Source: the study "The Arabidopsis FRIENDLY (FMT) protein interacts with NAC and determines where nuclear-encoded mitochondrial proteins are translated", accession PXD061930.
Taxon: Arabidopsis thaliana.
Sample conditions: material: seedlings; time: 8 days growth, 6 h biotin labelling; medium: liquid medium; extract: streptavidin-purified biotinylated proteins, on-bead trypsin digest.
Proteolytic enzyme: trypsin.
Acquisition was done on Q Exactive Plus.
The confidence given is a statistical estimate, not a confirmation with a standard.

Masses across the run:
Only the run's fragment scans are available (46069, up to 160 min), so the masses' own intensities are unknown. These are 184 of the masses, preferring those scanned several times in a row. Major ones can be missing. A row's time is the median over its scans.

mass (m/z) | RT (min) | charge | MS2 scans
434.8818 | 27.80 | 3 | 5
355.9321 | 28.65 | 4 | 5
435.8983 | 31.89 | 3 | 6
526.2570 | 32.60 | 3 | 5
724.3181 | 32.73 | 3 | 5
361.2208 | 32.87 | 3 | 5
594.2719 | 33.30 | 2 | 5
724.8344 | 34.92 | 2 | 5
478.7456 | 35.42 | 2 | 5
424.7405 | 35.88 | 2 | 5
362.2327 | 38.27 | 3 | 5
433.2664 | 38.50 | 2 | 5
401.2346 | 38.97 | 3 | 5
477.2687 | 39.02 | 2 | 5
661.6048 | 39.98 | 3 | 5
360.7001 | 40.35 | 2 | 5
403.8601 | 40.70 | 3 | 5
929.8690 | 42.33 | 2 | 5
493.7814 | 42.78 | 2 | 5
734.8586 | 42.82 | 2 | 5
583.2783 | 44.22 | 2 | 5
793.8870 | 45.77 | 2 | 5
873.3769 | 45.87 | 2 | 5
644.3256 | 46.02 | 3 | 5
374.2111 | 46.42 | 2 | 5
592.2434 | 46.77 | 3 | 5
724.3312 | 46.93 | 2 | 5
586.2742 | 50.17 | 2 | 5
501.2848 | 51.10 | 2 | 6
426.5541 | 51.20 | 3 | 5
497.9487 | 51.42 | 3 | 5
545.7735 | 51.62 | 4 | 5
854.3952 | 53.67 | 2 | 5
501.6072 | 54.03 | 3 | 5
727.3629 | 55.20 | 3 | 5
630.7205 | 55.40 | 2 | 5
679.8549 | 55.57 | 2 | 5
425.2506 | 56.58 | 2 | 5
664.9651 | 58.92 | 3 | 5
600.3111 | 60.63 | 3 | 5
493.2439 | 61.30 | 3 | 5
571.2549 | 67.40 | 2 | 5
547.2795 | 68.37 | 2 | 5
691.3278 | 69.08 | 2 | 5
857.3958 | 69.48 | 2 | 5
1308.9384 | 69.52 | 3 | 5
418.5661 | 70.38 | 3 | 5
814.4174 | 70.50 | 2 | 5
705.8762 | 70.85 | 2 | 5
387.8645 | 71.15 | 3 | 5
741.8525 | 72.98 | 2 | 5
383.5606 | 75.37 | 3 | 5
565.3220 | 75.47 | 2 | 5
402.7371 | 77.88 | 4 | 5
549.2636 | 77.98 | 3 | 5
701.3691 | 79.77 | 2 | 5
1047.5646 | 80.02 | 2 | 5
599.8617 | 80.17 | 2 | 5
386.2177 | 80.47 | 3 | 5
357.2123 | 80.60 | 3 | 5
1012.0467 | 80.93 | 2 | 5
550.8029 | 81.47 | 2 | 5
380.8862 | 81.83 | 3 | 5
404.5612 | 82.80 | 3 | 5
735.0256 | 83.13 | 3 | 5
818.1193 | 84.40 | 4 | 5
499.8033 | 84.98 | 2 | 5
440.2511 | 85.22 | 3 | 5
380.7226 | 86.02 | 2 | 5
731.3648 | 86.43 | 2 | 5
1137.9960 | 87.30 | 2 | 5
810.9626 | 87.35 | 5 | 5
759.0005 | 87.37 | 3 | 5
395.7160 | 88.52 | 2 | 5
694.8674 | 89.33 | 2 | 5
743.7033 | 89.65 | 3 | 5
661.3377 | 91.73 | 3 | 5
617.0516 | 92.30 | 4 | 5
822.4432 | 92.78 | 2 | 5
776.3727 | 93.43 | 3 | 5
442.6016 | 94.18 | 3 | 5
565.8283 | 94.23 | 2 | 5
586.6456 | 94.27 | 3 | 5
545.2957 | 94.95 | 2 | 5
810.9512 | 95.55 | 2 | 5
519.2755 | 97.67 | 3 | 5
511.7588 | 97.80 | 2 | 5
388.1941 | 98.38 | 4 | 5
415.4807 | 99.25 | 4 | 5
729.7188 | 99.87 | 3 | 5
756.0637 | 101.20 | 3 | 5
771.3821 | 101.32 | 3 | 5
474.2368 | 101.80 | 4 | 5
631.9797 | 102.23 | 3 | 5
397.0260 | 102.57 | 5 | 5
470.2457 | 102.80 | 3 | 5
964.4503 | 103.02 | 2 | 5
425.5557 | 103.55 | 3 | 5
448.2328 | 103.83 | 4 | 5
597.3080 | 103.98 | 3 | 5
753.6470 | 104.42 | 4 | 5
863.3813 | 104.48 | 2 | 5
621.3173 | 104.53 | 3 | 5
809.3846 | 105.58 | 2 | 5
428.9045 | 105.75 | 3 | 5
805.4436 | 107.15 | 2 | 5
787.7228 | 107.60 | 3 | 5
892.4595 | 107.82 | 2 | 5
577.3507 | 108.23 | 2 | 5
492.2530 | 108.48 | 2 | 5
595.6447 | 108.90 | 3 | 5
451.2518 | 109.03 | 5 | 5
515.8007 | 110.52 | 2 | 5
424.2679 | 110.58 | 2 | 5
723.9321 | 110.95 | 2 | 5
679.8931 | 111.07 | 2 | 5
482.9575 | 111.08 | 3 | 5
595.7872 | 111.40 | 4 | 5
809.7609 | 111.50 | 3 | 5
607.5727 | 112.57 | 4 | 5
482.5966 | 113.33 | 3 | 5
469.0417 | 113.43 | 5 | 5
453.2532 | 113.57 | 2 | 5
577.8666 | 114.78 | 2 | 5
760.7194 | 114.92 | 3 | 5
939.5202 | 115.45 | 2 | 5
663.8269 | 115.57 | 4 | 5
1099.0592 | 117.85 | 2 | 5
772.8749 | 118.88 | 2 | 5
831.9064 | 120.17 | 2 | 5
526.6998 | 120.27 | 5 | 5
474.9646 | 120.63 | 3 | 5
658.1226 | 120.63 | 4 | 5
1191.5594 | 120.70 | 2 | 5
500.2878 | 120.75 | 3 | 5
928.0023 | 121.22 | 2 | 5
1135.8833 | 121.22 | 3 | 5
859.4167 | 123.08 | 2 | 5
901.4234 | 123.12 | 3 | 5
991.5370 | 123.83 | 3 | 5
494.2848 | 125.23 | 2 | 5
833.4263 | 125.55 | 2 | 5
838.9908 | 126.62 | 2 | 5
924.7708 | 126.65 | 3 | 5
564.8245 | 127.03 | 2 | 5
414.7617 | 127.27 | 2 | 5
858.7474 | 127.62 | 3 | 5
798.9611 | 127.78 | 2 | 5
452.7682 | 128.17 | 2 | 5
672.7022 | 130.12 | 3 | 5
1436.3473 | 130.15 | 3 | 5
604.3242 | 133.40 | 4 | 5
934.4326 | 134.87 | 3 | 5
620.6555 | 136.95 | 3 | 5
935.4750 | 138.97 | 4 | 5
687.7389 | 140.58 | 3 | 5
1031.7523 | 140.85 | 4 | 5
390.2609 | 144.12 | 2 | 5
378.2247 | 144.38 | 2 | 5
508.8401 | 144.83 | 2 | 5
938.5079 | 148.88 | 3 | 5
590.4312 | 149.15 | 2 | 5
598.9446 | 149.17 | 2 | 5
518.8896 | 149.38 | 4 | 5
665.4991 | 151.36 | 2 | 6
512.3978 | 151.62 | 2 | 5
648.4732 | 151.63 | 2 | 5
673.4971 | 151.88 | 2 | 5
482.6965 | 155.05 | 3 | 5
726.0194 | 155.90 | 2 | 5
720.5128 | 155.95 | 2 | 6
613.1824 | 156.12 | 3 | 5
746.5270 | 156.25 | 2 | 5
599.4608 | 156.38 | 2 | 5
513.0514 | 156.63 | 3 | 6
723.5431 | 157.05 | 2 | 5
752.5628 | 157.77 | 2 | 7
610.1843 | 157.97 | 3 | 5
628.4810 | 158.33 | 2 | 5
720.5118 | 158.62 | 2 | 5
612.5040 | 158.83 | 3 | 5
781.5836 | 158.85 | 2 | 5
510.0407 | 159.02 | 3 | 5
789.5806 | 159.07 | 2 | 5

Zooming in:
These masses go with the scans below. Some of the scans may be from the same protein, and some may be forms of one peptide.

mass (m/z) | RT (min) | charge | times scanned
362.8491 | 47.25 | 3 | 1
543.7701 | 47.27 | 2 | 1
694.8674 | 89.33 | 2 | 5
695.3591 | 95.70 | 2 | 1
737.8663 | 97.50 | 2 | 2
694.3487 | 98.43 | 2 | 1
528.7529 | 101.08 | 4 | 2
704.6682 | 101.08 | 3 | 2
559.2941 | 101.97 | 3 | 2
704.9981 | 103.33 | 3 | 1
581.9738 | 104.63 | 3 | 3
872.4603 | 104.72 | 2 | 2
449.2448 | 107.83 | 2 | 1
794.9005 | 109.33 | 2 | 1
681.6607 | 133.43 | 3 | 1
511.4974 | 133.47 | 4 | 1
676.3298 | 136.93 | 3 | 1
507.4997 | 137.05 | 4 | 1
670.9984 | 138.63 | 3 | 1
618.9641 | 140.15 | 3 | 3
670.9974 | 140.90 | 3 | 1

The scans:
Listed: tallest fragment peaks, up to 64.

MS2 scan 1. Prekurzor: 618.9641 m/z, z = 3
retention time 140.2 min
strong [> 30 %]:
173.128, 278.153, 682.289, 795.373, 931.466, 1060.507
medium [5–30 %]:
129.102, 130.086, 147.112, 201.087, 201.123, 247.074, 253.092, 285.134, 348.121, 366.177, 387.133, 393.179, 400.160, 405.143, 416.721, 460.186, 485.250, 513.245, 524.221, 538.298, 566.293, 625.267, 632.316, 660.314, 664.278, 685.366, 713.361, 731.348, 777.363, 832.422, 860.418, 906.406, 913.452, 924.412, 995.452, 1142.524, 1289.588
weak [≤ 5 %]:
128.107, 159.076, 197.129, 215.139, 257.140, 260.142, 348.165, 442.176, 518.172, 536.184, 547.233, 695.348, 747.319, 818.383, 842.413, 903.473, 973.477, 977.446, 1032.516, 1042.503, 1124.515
Ions assigned:
  147.112 y1
  278.153 y2
  393.179 y3
  524.221 y4
  625.267 y5
  682.289 y6
  795.373 y7
  924.412 y8
  995.452 y9
  1142.524 y10
  1289.588 y11
  201.123 b2
  566.293 b5
  713.361 b6
  931.466 b8
  1060.507 b9
  129.102 y1-H2O
  130.086 y1-NH3
  260.142 y2-H2O
  664.278 y6-H2O
  777.363 y7-H2O
  906.406 y8-H2O
  977.446 y9-H2O
  1124.515 y10-H2O
  695.348 b6-H2O
  842.413 b7-H2O
  913.452 b8-H2O
  1042.503 b9-H2O
  173.128 a2
  538.298 a5
  685.366 a6
  903.473 a8
  1032.516 a9
  159.076 int. GT
  201.087 int. AE
  247.074 int. MD
  253.092 int. DH
  257.140 int. HF-CO
  285.134 int. HF
  348.121 int. TMD
  366.177 int. LDH
  400.160 int. DHF
  405.143 int. GTMD
  513.245 int. LDHF
  547.233 int. DHFF
Leading candidate: SLLDHFFAELGTMDMK [0.99]
Protein: Phragmoplastin DRP1A (DRP1A, P42697)

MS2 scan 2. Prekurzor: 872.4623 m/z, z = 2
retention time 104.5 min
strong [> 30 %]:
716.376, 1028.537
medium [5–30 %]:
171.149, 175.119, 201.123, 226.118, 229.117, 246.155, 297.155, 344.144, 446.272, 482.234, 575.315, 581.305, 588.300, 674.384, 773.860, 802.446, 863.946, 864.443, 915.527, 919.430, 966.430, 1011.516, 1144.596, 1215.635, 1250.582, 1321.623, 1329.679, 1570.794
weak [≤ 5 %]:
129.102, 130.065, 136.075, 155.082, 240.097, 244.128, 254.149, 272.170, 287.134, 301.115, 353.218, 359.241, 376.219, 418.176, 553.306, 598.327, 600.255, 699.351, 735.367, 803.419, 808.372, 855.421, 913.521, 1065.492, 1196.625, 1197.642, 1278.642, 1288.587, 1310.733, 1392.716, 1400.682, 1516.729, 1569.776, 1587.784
Ions assigned:
  175.119 y1
  716.376 y6
  1028.537 b9
  1196.625 b11
  287.134 y2-NH3
  418.176 y3-NH3
  699.351 y6-NH3
  1011.516 b9-NH3
  863.946 precursor-NH3++
  201.123 int. LS
  864.443 precursor-NH3++ M+1
Leading candidate: RLSSLLNEDPAIMER [0.90]
Protein: Phragmoplastin DRP1A (DRP1A, P42697)
Probably co-isolated: DIDANANDLQVESLAR, charge 2, m/z 872.43; its peaks: b2 229.117, y2 246.155, b3 344.144, y3 359.241, y4 446.272, y5 575.315, y6 674.384, y7 802.446, y8 915.527, y10 1144.596, y11 1215.635, y12 1329.679

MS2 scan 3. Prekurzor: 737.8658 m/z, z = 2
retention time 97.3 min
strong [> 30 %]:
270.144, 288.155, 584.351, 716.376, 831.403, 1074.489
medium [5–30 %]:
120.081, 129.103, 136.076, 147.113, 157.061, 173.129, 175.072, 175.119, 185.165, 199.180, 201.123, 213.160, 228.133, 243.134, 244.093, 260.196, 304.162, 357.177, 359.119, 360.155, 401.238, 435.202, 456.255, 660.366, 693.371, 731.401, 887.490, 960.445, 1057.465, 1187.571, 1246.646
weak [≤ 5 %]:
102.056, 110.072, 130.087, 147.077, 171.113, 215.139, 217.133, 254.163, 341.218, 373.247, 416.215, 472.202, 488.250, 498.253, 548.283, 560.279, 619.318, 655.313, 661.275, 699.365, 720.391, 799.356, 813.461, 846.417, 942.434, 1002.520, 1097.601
Ions assigned:
  175.119 y1
  304.162 y2
  435.202 y3
  548.283 y4
  619.318 y5
  716.376 y6
  831.403 y7
  960.445 y8
  1074.489 y9
  1187.571 y10
  175.072 b2
  288.155 b3
  401.238 b4
  942.434 y8-H2O
  1057.465 y9-NH3
  157.061 b2-H2O
  270.144 b3-H2O
  498.253 b5-NH3
  147.077 a2
  373.247 a4
  173.129 int. SL-CO
  201.123 int. SL
  228.133 int. LN
  244.093 int. NE
  341.218 int. LLN
  357.177 int. LNE
  359.119 int. NED
  472.202 int. LNED
  102.056 Imm-E
Leading candidate: SSLLNEDPAIMER [0.99]
Protein: Phragmoplastin DRP1A (DRP1A, P42697)

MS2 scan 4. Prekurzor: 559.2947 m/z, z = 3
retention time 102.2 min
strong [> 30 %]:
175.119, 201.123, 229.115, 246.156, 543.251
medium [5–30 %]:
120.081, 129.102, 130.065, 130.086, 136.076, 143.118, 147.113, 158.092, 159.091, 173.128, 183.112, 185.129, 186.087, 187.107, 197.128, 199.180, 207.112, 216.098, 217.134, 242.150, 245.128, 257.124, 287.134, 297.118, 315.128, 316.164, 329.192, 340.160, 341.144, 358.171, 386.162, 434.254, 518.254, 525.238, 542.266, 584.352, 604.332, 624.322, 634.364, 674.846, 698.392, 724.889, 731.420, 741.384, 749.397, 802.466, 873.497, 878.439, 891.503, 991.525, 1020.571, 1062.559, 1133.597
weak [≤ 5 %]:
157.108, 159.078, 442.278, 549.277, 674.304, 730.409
Ions assigned:
  175.119 y1
  434.254 y3
  549.277 y4
  749.397 y6
  878.439 y7
  991.525 y8
  1062.559 y9
  1133.597 y10
  624.322 y11++
  674.846 y12++
  229.115 b2
  157.108 y1-H2O
  158.092 y1-NH3
  201.123 a2
  257.124 int. NAA
  287.134 int. TNA
  358.171 int. TNAA
Leading candidate: VEVTNAAIESLDKMR [0.99]
Protein: Phragmoplastin DRP1A (DRP1A, P42697)

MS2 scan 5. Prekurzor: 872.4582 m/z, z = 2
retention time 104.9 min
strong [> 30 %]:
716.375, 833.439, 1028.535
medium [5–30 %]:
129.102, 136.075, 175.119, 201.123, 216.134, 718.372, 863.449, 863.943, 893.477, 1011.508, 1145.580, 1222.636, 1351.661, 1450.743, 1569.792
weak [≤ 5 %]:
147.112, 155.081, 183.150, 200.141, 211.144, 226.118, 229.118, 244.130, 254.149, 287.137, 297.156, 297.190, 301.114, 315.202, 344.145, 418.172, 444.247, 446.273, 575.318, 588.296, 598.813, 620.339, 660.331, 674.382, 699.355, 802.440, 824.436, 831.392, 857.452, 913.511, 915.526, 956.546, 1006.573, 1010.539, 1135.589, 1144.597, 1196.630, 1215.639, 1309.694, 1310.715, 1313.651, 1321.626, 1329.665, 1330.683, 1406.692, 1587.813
Same precursor as scan 2 and at about the same time. The peaks in common include that scan's b9, b11, y1 and y6.
Ions assigned:
  175.119 y1
  716.375 y6
  831.392 y7
  1587.813 y14
  913.511 b8
  1028.535 b9
  1196.630 b11
  598.813 b11++
  1309.694 b12
  1569.792 b14
  287.137 y2-NH3
  418.172 y3-NH3
  699.355 y6-NH3
  1010.539 b9-H2O
  1011.508 b9-NH3
  863.449 precursor-H2O++
  863.943 precursor-NH3++
  201.123 int. LS
Leading candidate: RLSSLLNEDPAIMER [0.90]
Protein: Phragmoplastin DRP1A (DRP1A, P42697)

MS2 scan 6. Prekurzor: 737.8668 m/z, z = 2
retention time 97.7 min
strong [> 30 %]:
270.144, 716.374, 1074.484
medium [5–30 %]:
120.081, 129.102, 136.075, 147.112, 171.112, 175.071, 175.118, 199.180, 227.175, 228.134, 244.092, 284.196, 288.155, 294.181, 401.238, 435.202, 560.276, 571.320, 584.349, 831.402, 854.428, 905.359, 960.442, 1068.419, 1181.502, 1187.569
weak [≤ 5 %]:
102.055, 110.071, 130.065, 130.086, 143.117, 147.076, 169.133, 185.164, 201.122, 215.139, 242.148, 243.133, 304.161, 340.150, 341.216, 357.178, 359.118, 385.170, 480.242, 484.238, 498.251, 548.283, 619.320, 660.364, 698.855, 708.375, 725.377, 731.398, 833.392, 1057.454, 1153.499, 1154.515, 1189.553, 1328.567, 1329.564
The same precursor as scan 3 and at about the same time. The peaks in common include scan 3's y3, y4, y5, y6, y7, y8, y9 and y10.
Ions assigned:
  175.118 y1
  304.161 y2
  435.202 y3
  548.283 y4
  619.320 y5
  716.374 y6
  831.402 y7
  960.442 y8
  1074.484 y9
  1187.569 y10
  175.071 b2
  288.155 b3
  401.238 b4
  1057.454 y9-NH3
  270.144 b3-H2O
  498.251 b5-NH3
  147.076 a2
  199.180 int. LL-CO
  201.122 int. SL
  227.175 int. LL
  228.134 int. LN
  244.092 int. NE
  341.216 int. LLN
  357.178 int. LNE
  359.118 int. NED
  102.055 Imm-E
Leading candidate: SSLLNEDPAIMER [0.99]
Protein: Phragmoplastin DRP1A (DRP1A, P42697)

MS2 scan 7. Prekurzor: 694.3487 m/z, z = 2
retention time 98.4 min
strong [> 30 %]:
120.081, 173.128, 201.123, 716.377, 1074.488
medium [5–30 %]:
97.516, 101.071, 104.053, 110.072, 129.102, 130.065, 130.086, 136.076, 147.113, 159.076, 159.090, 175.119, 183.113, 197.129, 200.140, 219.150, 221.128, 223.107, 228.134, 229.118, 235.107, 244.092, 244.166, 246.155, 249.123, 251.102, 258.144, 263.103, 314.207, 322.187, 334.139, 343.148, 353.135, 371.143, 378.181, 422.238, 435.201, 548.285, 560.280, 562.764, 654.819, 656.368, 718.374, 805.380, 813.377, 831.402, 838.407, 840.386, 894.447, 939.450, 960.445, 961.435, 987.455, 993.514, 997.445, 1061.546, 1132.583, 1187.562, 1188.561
Relative to scan 3, this peptide measures about 87.03 Da lighter. The peaks in common include that scan's y1, y3, y4, y6, y7, y8, y9 and y10. Moved by the same mass: scan 3's b3 to 201.123 (b2 here), b4 to 314.207 (b3 here).
Ions assigned:
  175.119 y1
  435.201 y3
  548.285 y4
  716.377 y6
  831.402 y7
  960.445 y8
  1074.488 y9
  1187.562 y10
  201.123 b2
  314.207 b3
  183.113 b2-H2O
  173.128 a2
  200.140 int. LN-CO
  228.134 int. LN
  244.092 int. NE
  104.053 Imm-M
  1188.561 y10 M+1
Leading candidate: SLLNEDPAIMER [0.99]
Protein: Phragmoplastin DRP1A (DRP1A, P42697)

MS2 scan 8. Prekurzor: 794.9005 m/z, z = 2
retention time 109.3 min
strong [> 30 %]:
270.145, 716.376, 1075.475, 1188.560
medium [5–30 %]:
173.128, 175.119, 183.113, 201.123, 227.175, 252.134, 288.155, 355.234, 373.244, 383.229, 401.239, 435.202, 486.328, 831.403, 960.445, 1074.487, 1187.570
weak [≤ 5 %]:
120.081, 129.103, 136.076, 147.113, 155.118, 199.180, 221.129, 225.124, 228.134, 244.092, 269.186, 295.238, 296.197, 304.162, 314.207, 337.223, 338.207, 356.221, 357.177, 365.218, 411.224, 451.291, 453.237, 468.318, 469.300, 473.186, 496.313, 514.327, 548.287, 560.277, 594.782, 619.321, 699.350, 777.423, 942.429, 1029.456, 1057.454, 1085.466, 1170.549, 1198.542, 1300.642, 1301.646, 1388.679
Compared with scan 6, the neutral mass is about 114.07 Da heavier. The peaks in common include scan 6's y1, y2, y3, y4, y5, y6, y7 and y8. Moved by the same mass: scan 6's y9 to 1188.560 (y10 here), y10 to 1301.646 (y11 here).
Ions assigned:
  175.119 y1
  304.162 y2
  435.202 y3
  548.287 y4
  619.321 y5
  716.376 y6
  831.403 y7
  960.445 y8
  1075.475 y9
  1188.560 y10
  594.782 y10++
  1301.646 y11
  1388.679 y12
  201.123 b2
  288.155 b3
  401.239 b4
  514.327 b5
  699.350 y6-NH3
  942.429 y8-H2O
  1057.454 y9-H2O
  1170.549 y10-H2O
  183.113 b2-H2O
  270.145 b3-H2O
  383.229 b4-H2O
  496.313 b5-H2O
  173.128 a2
  373.244 a4
  486.328 a5
  199.180 int. LL-CO
  227.175 int. LL
  296.197 int. SLL-H2O
  314.207 int. SLL
  473.186 int. LN[Deamidated]ED
Leading candidate: LSSLLN[Deamidated]EDPAIMER [0.99]
Protein: Phragmoplastin DRP1A (DRP1A, P42697)

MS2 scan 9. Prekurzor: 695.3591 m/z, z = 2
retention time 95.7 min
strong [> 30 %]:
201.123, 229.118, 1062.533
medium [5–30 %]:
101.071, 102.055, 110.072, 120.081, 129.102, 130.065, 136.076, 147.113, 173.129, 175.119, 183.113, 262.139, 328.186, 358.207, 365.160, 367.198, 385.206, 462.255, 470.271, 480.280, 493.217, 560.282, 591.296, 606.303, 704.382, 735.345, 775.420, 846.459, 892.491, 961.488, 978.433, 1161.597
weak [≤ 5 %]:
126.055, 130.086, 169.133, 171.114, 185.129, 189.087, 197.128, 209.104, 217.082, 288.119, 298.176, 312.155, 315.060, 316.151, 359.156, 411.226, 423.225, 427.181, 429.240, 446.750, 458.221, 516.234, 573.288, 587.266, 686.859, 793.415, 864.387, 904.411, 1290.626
Ions assigned:
  147.113 y1
  262.139 y2
  462.255 y4
  591.296 y5
  704.382 y6
  775.420 y7
  846.459 y8
  961.488 y9
  1062.533 y10
  1161.597 y11
  1290.626 y12
  229.118 b2
  328.186 b3
  429.240 b4
  129.102 y1-H2O
  130.086 y1-NH3
  573.288 y5-H2O
  411.226 b4-H2O
  201.123 a2
  185.129 int. AI
  189.087 int. TN[Deamidated]-CO
  217.082 int. TN[Deamidated]
  288.119 int. TN[Deamidated]A
  316.151 int. VTN[Deamidated]
  359.156 int. TN[Deamidated]AA
  385.206 int. AAIE
  102.055 Imm-E
Leading candidate: VEVTN[Deamidated]AAIESLDK [0.99]
Protein: Phragmoplastin DRP1A (DRP1A, P42697)

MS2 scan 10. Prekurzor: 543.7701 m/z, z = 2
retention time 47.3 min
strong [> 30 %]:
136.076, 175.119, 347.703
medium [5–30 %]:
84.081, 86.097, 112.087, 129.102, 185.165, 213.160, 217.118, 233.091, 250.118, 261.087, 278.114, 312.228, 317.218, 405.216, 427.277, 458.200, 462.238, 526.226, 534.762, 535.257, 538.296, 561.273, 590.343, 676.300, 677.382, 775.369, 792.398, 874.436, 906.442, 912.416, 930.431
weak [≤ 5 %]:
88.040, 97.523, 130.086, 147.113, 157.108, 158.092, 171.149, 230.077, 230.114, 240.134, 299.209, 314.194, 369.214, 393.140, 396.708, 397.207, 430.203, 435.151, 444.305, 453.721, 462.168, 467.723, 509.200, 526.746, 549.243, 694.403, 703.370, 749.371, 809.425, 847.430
Ions assigned:
  175.119 y1
  444.305 y3
  694.403 y5
  347.703 y5++
  809.425 y6
  405.216 y6++
  462.238 y7++
  278.114 b2
  393.140 b3
  912.416 b7
  157.108 y1-H2O
  158.092 y1-NH3
  314.194 y2-NH3
  427.277 y3-NH3
  590.343 y4-NH3
  792.398 y6-NH3
  396.708 y6-NH3++
  906.442 y7-NH3
  453.721 y7-NH3++
  261.087 b2-NH3
  250.118 a2
  534.762 precursor-H2O++
  535.257 precursor-NH3++
  230.077 int. ND
  86.097 Imm-L/I
  88.040 Imm-D
  112.087 Imm-R-NH3
  136.076 Imm-Y
Leading candidate: YNDSYLRR [0.98]
Protein: Phragmoplastin DRP1A (DRP1A, P42697)

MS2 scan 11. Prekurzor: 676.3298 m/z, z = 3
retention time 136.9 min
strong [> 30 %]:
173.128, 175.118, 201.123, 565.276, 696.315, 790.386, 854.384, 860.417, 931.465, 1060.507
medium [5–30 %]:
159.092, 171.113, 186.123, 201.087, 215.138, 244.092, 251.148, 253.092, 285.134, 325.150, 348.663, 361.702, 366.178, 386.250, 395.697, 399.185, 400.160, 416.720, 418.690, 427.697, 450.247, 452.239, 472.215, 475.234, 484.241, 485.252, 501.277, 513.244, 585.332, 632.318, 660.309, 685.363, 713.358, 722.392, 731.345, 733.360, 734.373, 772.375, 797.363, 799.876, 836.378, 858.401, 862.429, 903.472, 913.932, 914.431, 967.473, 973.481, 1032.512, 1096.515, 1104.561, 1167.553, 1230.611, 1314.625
Relative to scan 1, the neutral mass is about 172.10 Da heavier. The peaks in common include scan 1's b2, b6, b8 and b9. Moved by the same mass: scan 1's y2 to 450.247 (y3 here), y3 to 565.276 (y4 here), y4 to 696.315 (y5 here), y5 to 797.363 (y6 here), y6 to 854.384 (y7 here).
Ions assigned:
  175.118 y1
  450.247 y3
  565.276 y4
  696.315 y5
  348.663 y5++
  797.363 y6
  399.185 y6++
  854.384 y7
  427.697 y7++
  967.473 y8
  484.241 y8++
  1096.515 y9
  1167.553 y10
  1314.625 y11
  731.345 y12++
  799.876 y13++
  913.932 y15++
  201.123 b2
  713.358 b6
  931.465 b8
  1060.507 b9
  1230.611 b11
  386.250 y3-CH4SO
  501.277 y4-CH4SO
  632.318 y5-CH4SO
  733.360 y6-CH4SO
  790.386 y7-CH4SO
  836.378 y7-H2O
  395.697 y7-CH4SO++
  418.690 y7-H2O++
  452.239 y8-CH4SO++
  475.234 y8-H2O++
  173.128 a2
  685.363 a6
  903.472 a8
  1032.512 a9
  171.113 int. LG
  201.087 int. AE
  253.092 int. DH
  285.134 int. HF
  366.178 int. LDH
  400.160 int. DHF
  513.244 int. LDHF
  914.431 y15++ M+1
Leading candidate: SLLDHFFAELGTMDM[Oxidation]KR [0.99]
Protein: Phragmoplastin DRP1A (DRP1A, P42697)

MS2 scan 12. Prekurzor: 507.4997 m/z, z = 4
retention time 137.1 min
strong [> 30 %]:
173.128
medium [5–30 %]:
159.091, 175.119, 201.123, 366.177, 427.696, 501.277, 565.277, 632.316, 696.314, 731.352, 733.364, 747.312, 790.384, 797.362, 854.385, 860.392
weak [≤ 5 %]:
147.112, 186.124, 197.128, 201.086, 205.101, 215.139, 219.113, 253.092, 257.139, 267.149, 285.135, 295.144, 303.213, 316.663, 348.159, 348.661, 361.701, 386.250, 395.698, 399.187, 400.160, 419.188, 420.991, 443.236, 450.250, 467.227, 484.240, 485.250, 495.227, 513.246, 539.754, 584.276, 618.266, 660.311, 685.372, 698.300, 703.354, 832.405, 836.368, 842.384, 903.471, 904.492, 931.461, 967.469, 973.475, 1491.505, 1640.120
The same neutral mass as scan 11, at another charge and at about the same time. Recurring here: that scan's y5++, y6, y6++, y7, y7++, y8, y8++ and y12++.
Ions assigned:
  175.119 y1
  303.213 y2
  450.250 y3
  565.277 y4
  696.314 y5
  348.661 y5++
  797.362 y6
  399.187 y6++
  854.385 y7
  427.696 y7++
  967.469 y8
  484.240 y8++
  366.177 y9+++
  584.276 y10++
  731.352 y12++
  201.123 b2
  931.461 b8
  386.250 y3-CH4SO
  501.277 y4-CH4SO
  632.316 y5-CH4SO
  316.663 y5-CH4SO++
  733.364 y6-CH4SO
  790.384 y7-CH4SO
  836.368 y7-H2O
  395.698 y7-CH4SO++
  419.188 y7-NH3++
  539.754 y9-H2O++
  173.128 a2
  903.471 a8
  201.086 int. AE
  219.113 int. FA
  253.092 int. DH
  257.139 int. HF-CO
  267.149 int. FF-CO
  285.135 int. HF
  295.144 int. FF
  400.160 int. DHF
  495.227 int. FFAE
  513.246 int. LDHF
Leading candidate: SLLDHFFAELGTMDM[Oxidation]KR [0.99]
Protein: Phragmoplastin DRP1A (DRP1A, P42697)

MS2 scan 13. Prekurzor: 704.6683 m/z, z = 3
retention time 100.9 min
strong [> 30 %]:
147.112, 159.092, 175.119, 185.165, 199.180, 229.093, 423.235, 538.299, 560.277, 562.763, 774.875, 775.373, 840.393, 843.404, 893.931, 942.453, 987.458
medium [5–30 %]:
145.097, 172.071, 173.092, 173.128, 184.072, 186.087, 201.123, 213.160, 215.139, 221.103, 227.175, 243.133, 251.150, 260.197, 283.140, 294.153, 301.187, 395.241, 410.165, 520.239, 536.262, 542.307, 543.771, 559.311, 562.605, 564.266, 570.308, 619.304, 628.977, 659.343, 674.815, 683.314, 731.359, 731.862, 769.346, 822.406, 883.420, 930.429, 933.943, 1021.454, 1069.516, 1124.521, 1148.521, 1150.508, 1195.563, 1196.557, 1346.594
Ions assigned:
  175.119 y1
  538.299 y4
  930.429 y7
  543.771 y8++
  674.815 y10++
  731.359 y11++
  774.875 y12++
  843.404 y13++
  893.931 y14++
  942.453 y15++
  229.093 b3
  1069.516 y8-NH3
  933.943 y15-NH3++
  410.165 b5-NH3
  731.862 y11++ M+1
  775.373 y12++ M+1
Leading candidate: GGNPTHSIFDRYNDSYLR [0.99]
Protein: Phragmoplastin DRP1A (DRP1A, P42697)

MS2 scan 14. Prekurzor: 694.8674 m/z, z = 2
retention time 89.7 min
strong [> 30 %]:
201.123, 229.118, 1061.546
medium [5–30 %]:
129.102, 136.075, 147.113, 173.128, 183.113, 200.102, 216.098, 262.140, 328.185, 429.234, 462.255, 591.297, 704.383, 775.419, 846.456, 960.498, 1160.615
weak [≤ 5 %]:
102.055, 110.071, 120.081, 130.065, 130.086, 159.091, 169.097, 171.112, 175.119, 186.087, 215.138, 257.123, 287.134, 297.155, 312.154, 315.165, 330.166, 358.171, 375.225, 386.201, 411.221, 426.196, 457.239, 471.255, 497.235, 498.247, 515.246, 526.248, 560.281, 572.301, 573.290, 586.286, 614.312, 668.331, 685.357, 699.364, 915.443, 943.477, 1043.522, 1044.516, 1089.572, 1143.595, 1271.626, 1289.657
Compared with scan 9, the neutral mass is about 0.98 Da lighter. Recurring here: scan 9's b4, y1, y2, y4, y5, y6, y7 and y8. Moved by the same mass: that scan's y9 to 960.498, y10 to 1061.546, y11 to 1160.615, y12 to 1289.657.
Ions assigned:
  147.113 y1
  262.140 y2
  375.225 y3
  462.255 y4
  591.297 y5
  704.383 y6
  775.419 y7
  846.456 y8
  960.498 y9
  1061.546 y10
  1160.615 y11
  1289.657 y12
  229.118 b2
  328.185 b3
  429.234 b4
  614.312 b6
  685.357 b7
  129.102 y1-H2O
  130.086 y1-NH3
  573.290 y5-H2O
  943.477 y9-NH3
  1044.516 y10-NH3
  1143.595 y11-NH3
  572.301 y11-NH3++
  411.221 b4-H2O
  526.248 b5-NH3
  201.123 a2
  186.087 int. NA
  216.098 int. TN
  257.123 int. NAA
  287.134 int. TNA
  297.155 int. VTN-H2O
  312.154 int. EVT-H2O
  315.165 int. VTN
  330.166 int. EVT
  358.171 int. TNAA
  386.201 int. VTNA
  102.055 Imm-E
Leading candidate: VEVTNAAIESLDK [0.99]
Protein: Phragmoplastin DRP1A (DRP1A, P42697)

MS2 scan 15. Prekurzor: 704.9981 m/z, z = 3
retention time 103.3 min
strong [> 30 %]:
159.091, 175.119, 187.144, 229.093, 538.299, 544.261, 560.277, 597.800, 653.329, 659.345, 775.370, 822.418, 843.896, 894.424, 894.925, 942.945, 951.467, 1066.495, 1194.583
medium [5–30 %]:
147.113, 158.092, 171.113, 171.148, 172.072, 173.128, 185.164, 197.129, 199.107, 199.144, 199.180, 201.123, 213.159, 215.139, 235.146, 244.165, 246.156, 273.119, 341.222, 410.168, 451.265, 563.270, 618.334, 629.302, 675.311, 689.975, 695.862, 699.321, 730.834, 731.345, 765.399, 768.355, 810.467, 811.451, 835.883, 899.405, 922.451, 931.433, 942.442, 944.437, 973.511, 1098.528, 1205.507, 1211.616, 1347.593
Relative to scan 13, this peptide measures about 0.99 Da heavier. Recurring here: scan 13's b3, y1 and y4. Shifted by that mass, divided by the ion's charge: scan 13's y7 to 931.433, y8++ to 544.261, y10++ to 675.311, y12++ to 775.370, y13++ to 843.896.
Ions assigned:
  175.119 y1
  451.265 y3
  538.299 y4
  653.329 y5
  768.355 y6
  931.433 y7
  544.261 y8++
  675.311 y10++
  775.370 y12++
  843.896 y13++
  894.424 y14++
  942.945 y15++
  229.093 b3
  730.834 b13++
  158.092 y1-NH3
  410.168 b5-NH3
  699.321 precursor-NH3+++
  894.925 y14++ M+1
Leading candidate: GGNPTHSIFDRYN[Deamidated]DSYLR [0.99]
Protein: Phragmoplastin DRP1A (DRP1A, P42697)

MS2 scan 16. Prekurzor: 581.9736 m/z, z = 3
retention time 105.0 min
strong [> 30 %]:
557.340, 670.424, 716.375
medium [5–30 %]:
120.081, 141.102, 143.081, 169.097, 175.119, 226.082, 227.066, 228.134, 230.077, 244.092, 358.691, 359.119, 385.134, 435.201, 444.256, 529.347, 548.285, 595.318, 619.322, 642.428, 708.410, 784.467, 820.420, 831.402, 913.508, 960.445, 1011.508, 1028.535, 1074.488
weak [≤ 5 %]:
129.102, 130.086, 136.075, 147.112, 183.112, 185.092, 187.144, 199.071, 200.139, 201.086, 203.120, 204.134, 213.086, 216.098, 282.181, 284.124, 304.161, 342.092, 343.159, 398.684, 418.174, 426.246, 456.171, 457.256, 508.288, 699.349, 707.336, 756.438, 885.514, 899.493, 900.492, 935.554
Same neutral mass as scan 5, in a different charge state and at about the same time. Recurring here: scan 5's b8, b9, y1, y6 and y7.
Ions assigned:
  175.119 y1
  304.161 y2
  435.201 y3
  548.285 y4
  619.322 y5
  716.375 y6
  358.691 y6++
  831.402 y7
  960.445 y8
  1074.488 y9
  444.256 b4
  557.340 b5
  670.424 b6
  784.467 b7
  913.508 b8
  457.256 b8++
  1028.535 b9
  418.174 y3-NH3
  699.349 y6-NH3
  426.246 b4-H2O
  1011.508 b9-NH3
  529.347 a5
  642.428 a6
  885.514 a8
  141.102 int. PA-CO
  169.097 int. PA
  185.092 int. DP-CO
  200.139 int. LN-CO
  213.086 int. DP
  216.098 int. NE-CO
  226.082 int. NE-H2O
  228.134 int. LN
  244.092 int. NE
  282.181 int. PAI
  284.124 int. DPA
  359.119 int. NED
  456.171 int. NEDP
Leading candidate: RLSSLLNEDPAIMER [0.99]
Protein: Phragmoplastin DRP1A (DRP1A, P42697)

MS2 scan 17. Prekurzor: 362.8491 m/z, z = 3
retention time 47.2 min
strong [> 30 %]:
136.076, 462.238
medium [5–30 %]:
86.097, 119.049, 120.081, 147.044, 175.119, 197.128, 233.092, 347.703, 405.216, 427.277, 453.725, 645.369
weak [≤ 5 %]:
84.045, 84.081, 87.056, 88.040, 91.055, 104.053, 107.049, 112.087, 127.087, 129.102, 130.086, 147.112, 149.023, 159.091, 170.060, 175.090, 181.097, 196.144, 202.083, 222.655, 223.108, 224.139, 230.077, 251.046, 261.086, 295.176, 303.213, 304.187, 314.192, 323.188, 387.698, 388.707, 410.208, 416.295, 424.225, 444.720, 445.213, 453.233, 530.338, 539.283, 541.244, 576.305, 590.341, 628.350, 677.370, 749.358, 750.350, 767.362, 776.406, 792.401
The same neutral mass as scan 10, in a different charge state and at about the same time. The peaks in common include that scan's y1, y5++, y6++ and y7++.
Ions assigned:
  175.119 y1
  222.655 y3++
  304.187 y4++
  347.703 y5++
  405.216 y6++
  462.238 y7++
  314.192 y2-NH3
  427.277 y3-NH3
  590.341 y4-NH3
  677.370 y5-NH3
  792.401 y6-NH3
  453.233 y7-H2O++
  453.725 y7-NH3++
  261.086 b2-NH3
  202.083 int. ND-CO
  230.077 int. ND
  86.097 Imm-L/I
  87.056 Imm-N
  88.040 Imm-D
  112.087 Imm-R-NH3
  136.076 Imm-Y
Leading candidate: YNDSYLRR [0.99]
Protein: Phragmoplastin DRP1A (DRP1A, P42697)
Probably co-isolated: QLAMDNIRK, charge 3, m/z 363.53; its peaks: y1 147.112, y2 303.213, y3 416.295, y4 530.338, y5 645.369, y6 776.406

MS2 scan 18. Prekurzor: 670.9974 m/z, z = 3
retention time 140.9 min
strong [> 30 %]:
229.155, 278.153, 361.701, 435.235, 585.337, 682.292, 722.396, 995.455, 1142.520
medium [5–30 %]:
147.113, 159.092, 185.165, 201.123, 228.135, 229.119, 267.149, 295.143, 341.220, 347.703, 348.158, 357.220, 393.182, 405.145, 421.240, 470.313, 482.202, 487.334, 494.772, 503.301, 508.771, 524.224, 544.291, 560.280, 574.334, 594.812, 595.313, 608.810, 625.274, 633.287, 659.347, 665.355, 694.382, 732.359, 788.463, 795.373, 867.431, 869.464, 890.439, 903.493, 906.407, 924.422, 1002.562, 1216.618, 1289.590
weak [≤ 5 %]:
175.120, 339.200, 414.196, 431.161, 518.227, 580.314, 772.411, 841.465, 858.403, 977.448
Relative to scan 1, this peptide measures about 156.10 Da heavier. Recurring here: scan 1's y4, y5, y6, y7, y8, y9, y10 and y11. Moved by the same mass: scan 1's b2 to 357.220 (b3 here), b5 to 722.396 (b6 here), b6 to 869.464 (b7 here), b9 to 1216.618 (b10 here).
Ions assigned:
  147.113 y1
  278.153 y2
  393.182 y3
  524.224 y4
  625.274 y5
  682.292 y6
  795.373 y7
  924.422 y8
  995.455 y9
  1142.520 y10
  1289.590 y11
  357.220 b3
  470.313 b4
  585.337 b5
  722.396 b6
  361.701 b6++
  869.464 b7
  435.235 b7++
  508.771 b8++
  544.291 b9++
  1216.618 b10
  608.810 b10++
  665.355 b11++
  867.431 b15++
  906.407 y8-H2O
  977.448 y9-H2O
  858.403 b15-H2O++
  841.465 a7
  201.123 int. SL
  229.119 int. LD
  267.149 int. FF-CO
  295.143 int. FF
  348.158 int. FAE
  405.145 int. GTMD
Leading candidate: RSLLDHFFAELGTMDMK [0.99]
Protein: Phragmoplastin DRP1A (DRP1A, P42697)

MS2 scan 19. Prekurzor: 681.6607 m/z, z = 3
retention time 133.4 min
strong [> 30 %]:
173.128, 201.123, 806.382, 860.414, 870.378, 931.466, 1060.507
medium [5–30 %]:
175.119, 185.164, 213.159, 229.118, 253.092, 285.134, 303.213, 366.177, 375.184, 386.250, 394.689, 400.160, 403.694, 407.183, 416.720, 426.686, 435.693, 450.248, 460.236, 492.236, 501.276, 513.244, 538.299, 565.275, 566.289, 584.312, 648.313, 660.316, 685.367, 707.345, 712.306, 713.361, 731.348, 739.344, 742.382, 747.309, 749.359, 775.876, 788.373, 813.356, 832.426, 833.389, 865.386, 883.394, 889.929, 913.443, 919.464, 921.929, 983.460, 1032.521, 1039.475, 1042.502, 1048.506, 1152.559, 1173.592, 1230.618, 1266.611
Compared with scan 12, this peptide measures about 15.99 Da heavier. The peaks in common include that scan's b2, b8, y1, y2, y3 and y4. Shifted by that mass, divided by the ion's charge: that scan's y5 to 712.306, y6 to 813.356, y6++ to 407.183, y7 to 870.378, y7++ to 435.693.
Ions assigned:
  175.119 y1
  303.213 y2
  450.248 y3
  565.275 y4
  712.306 y5
  813.356 y6
  407.183 y6++
  870.378 y7
  435.693 y7++
  983.460 y8
  492.236 y8++
  739.344 y12++
  865.386 y14++
  921.929 y15++
  201.123 b2
  566.289 b5
  713.361 b6
  931.466 b8
  1060.507 b9
  1173.592 b10
  1230.618 b11
  386.250 y3-CH4SO
  501.276 y4-CH4SO
  648.313 y5-CH4SO
  749.359 y6-CH4SO
  375.184 y6-CH4SO++
  806.382 y7-CH4SO
  403.694 y7-CH4SO++
  426.686 y7-H2O++
  919.464 y8-CH4SO
  460.236 y8-CH4SO++
  1048.506 y9-CH4SO
  1266.611 y11-CH4SO
  707.345 y12-CH4SO++
  833.389 y14-CH4SO++
  889.929 y15-CH4SO++
  1042.502 b9-H2O
  173.128 a2
  538.299 a5
  685.367 a6
  229.118 int. LD
  253.092 int. DH
  285.134 int. HF
  366.177 int. LDH
  400.160 int. DHF
  513.244 int. LDHF
Leading candidate: SLLDHFFAELGTM[Oxidation]DM[Oxidation]KR [0.99]
Protein: Phragmoplastin DRP1A (DRP1A, P42697)

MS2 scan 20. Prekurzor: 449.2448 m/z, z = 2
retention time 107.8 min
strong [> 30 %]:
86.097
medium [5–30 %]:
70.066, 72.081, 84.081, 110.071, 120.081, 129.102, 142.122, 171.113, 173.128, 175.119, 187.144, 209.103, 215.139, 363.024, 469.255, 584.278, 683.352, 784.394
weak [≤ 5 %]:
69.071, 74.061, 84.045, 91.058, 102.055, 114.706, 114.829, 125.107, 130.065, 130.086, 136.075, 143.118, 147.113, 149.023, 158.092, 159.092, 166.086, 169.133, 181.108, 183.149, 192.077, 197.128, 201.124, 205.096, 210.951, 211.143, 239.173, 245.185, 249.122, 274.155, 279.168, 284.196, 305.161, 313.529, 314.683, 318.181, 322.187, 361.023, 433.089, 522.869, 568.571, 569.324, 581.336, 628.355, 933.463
Ions assigned:
  175.119 y1
  322.187 y2
  469.255 y3
  584.278 y4
  683.352 y5
  784.394 y6
  215.139 b2
  158.092 y1-NH3
  305.161 y2-NH3
  197.128 b2-H2O
  187.144 a2
  173.128 int. TV-CO
  201.124 int. TV
  72.081 Imm-V
  74.061 Imm-T
  86.097 Imm-L/I
  120.081 Imm-F
Leading candidate: LTVDFFR [0.99]
Protein: Phragmoplastin DRP1A (DRP1A, P42697) (or a close relative)

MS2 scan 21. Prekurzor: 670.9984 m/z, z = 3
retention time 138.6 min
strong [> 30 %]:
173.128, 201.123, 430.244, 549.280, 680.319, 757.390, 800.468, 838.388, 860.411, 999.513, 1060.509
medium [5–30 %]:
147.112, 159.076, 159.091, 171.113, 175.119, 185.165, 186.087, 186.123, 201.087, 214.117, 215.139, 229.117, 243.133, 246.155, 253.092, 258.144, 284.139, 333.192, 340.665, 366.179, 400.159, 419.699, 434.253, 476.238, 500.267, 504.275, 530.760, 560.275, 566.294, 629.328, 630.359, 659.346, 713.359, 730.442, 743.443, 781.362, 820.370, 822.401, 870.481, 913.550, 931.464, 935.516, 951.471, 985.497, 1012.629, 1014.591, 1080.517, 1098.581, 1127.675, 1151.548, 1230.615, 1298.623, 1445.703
Compared with scan 11, this peptide measures about 15.99 Da lighter. Recurring here: that scan's b2, b6, b8, b9, b11 and y1. Shifted by that mass, divided by the ion's charge: that scan's y3 to 434.253, y4 to 549.280, y5 to 680.319, y5++ to 340.665, y6 to 781.362.
Ions assigned:
  175.119 y1
  434.253 y3
  549.280 y4
  680.319 y5
  340.665 y5++
  781.362 y6
  838.388 y7
  419.699 y7++
  951.471 y8
  476.238 y8++
  1080.517 y9
  1151.548 y10
  1298.623 y11
  1445.703 y12
  201.123 b2
  566.294 b5
  713.359 b6
  931.464 b8
  1060.509 b9
  530.760 b9++
  1230.615 b11
  820.370 y7-H2O
  173.128 a2
  159.076 int. GT
  171.113 int. LG
  201.087 int. AE
  215.139 int. EL-CO
  229.117 int. LD
  243.133 int. EL
  253.092 int. DH
  366.179 int. LDH
  400.159 int. DHF
Leading candidate: SLLDHFFAELGTMDMKR [0.99]
Protein: Phragmoplastin DRP1A (DRP1A, P42697)

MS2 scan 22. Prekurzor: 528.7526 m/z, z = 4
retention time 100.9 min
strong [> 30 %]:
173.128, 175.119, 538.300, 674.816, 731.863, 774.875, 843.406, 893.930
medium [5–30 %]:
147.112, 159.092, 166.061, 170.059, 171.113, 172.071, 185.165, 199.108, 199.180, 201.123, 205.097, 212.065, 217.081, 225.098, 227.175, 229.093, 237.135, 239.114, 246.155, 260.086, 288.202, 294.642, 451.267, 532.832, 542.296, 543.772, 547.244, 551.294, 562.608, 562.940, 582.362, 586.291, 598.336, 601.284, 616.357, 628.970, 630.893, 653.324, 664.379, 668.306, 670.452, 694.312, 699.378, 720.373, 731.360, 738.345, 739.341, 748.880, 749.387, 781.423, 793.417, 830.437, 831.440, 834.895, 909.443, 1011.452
Same neutral mass as scan 13, in a different charge state and at about the same time. Recurring here: that scan's y1, y4, y8++, y10++, y11++, y12++, y13++ and y14++.
Ions assigned:
  175.119 y1
  288.202 y2
  451.267 y3
  538.300 y4
  653.324 y5
  543.772 y8++
  601.284 y9++
  674.816 y10++
  731.360 y11++
  774.875 y12++
  843.406 y13++
  562.608 y13+++
  893.930 y14++
  229.093 b3
  834.895 y13-NH3++
  212.065 b3-NH3
  171.113 int. PT-CO
  172.071 int. GN
  173.128 int. SI-CO
  199.108 int. PT
  201.123 int. SI
  225.098 int. HS
  239.114 int. TH
  562.940 y13+++ M+1
  731.863 y11++ M+1
Leading candidate: GGNPTHSIFDRYNDSYLR [0.99]
Protein: Phragmoplastin DRP1A (DRP1A, P42697)

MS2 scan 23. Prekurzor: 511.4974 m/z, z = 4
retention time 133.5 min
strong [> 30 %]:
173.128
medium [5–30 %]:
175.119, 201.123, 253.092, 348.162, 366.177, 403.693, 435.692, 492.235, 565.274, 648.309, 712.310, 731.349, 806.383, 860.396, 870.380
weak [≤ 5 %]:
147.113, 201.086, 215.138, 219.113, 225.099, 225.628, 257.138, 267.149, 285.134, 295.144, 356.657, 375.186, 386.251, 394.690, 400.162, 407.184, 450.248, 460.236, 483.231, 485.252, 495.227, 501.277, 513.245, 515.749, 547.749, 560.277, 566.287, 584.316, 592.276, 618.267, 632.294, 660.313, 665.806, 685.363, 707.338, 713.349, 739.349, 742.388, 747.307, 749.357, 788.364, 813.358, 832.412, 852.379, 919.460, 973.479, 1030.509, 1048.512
The same neutral mass as scan 19, in a different charge state and at about the same time. The peaks in common include that scan's y4, y5, y6, y6++, y7, y7++, y8++ and y12++.
Ions assigned:
  175.119 y1
  450.248 y3
  225.628 y3++
  565.274 y4
  712.310 y5
  356.657 y5++
  813.358 y6
  407.184 y6++
  870.380 y7
  435.692 y7++
  492.235 y8++
  592.276 y10++
  665.806 y11++
  739.349 y12++
  201.123 b2
  566.287 b5
  713.349 b6
  386.251 y3-CH4SO
  501.277 y4-CH4SO
  648.309 y5-CH4SO
  749.357 y6-CH4SO
  375.186 y6-CH4SO++
  806.383 y7-CH4SO
  852.379 y7-H2O
  403.693 y7-CH4SO++
  919.460 y8-CH4SO
  460.236 y8-CH4SO++
  483.231 y8-H2O++
  1048.512 y9-CH4SO
  547.749 y9-H2O++
  560.277 y10-CH4SO++
  788.364 b14-H2O++
  173.128 a2
  685.363 a6
  201.086 int. AE
  219.113 int. FA
  225.099 int. DH-CO
  253.092 int. DH
  257.138 int. HF-CO
  267.149 int. FF-CO
  285.134 int. HF
  295.144 int. FF
  366.177 int. LDH
  400.162 int. DHF
  513.245 int. LDHF
Leading candidate: SLLDHFFAELGTM[Oxidation]DM[Oxidation]KR [0.99]
Protein: Phragmoplastin DRP1A (DRP1A, P42697)

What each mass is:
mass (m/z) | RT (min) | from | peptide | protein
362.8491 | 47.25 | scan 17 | YNDSYLRR | DRP1A
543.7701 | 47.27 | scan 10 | YNDSYLRR | DRP1A
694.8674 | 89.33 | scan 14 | VEVTNAAIESLDK | DRP1A
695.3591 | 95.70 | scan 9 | VEVTN[Deamidated]AAIESLDK | DRP1A
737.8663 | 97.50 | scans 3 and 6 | SSLLNEDPAIMER | DRP1A
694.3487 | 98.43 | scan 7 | SLLNEDPAIMER | DRP1A
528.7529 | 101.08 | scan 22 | GGNPTHSIFDRYNDSYLR | DRP1A
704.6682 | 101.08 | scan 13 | GGNPTHSIFDRYNDSYLR | DRP1A
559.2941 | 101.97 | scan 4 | VEVTNAAIESLDKMR | DRP1A
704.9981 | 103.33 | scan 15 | GGNPTHSIFDRYN[Deamidated]DSYLR | DRP1A
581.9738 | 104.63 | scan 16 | RLSSLLNEDPAIMER | DRP1A
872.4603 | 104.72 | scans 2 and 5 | RLSSLLNEDPAIMER | DRP1A
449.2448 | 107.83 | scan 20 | LTVDFFR | DRP1A (or a close relative)
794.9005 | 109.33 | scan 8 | LSSLLN[Deamidated]EDPAIMER | DRP1A
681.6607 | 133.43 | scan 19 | SLLDHFFAELGTM[Oxidation]DM[Oxidation]KR | DRP1A
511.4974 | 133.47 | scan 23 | SLLDHFFAELGTM[Oxidation]DM[Oxidation]KR | DRP1A
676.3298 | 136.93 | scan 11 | SLLDHFFAELGTMDM[Oxidation]KR | DRP1A
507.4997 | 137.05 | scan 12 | SLLDHFFAELGTMDM[Oxidation]KR | DRP1A
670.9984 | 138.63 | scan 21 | SLLDHFFAELGTMDMKR | DRP1A
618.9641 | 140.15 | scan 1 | SLLDHFFAELGTMDMK | DRP1A
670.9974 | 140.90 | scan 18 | RSLLDHFFAELGTMDMK | DRP1A

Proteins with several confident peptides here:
- Scans 1, 2, 3, 4, 5, 6, 7, 8, 9, 10, 11, 12, 13, 14, 15, 16, 17, 18, 19, 20, 21, 22 and 23: 12 peptides of Phragmoplastin DRP1A (DRP1A, P42697). These scans cover residues 455-469, 487-493, 502-520 and 554-585 of its 610 residues. 1 of the peptides could also come from a close relative.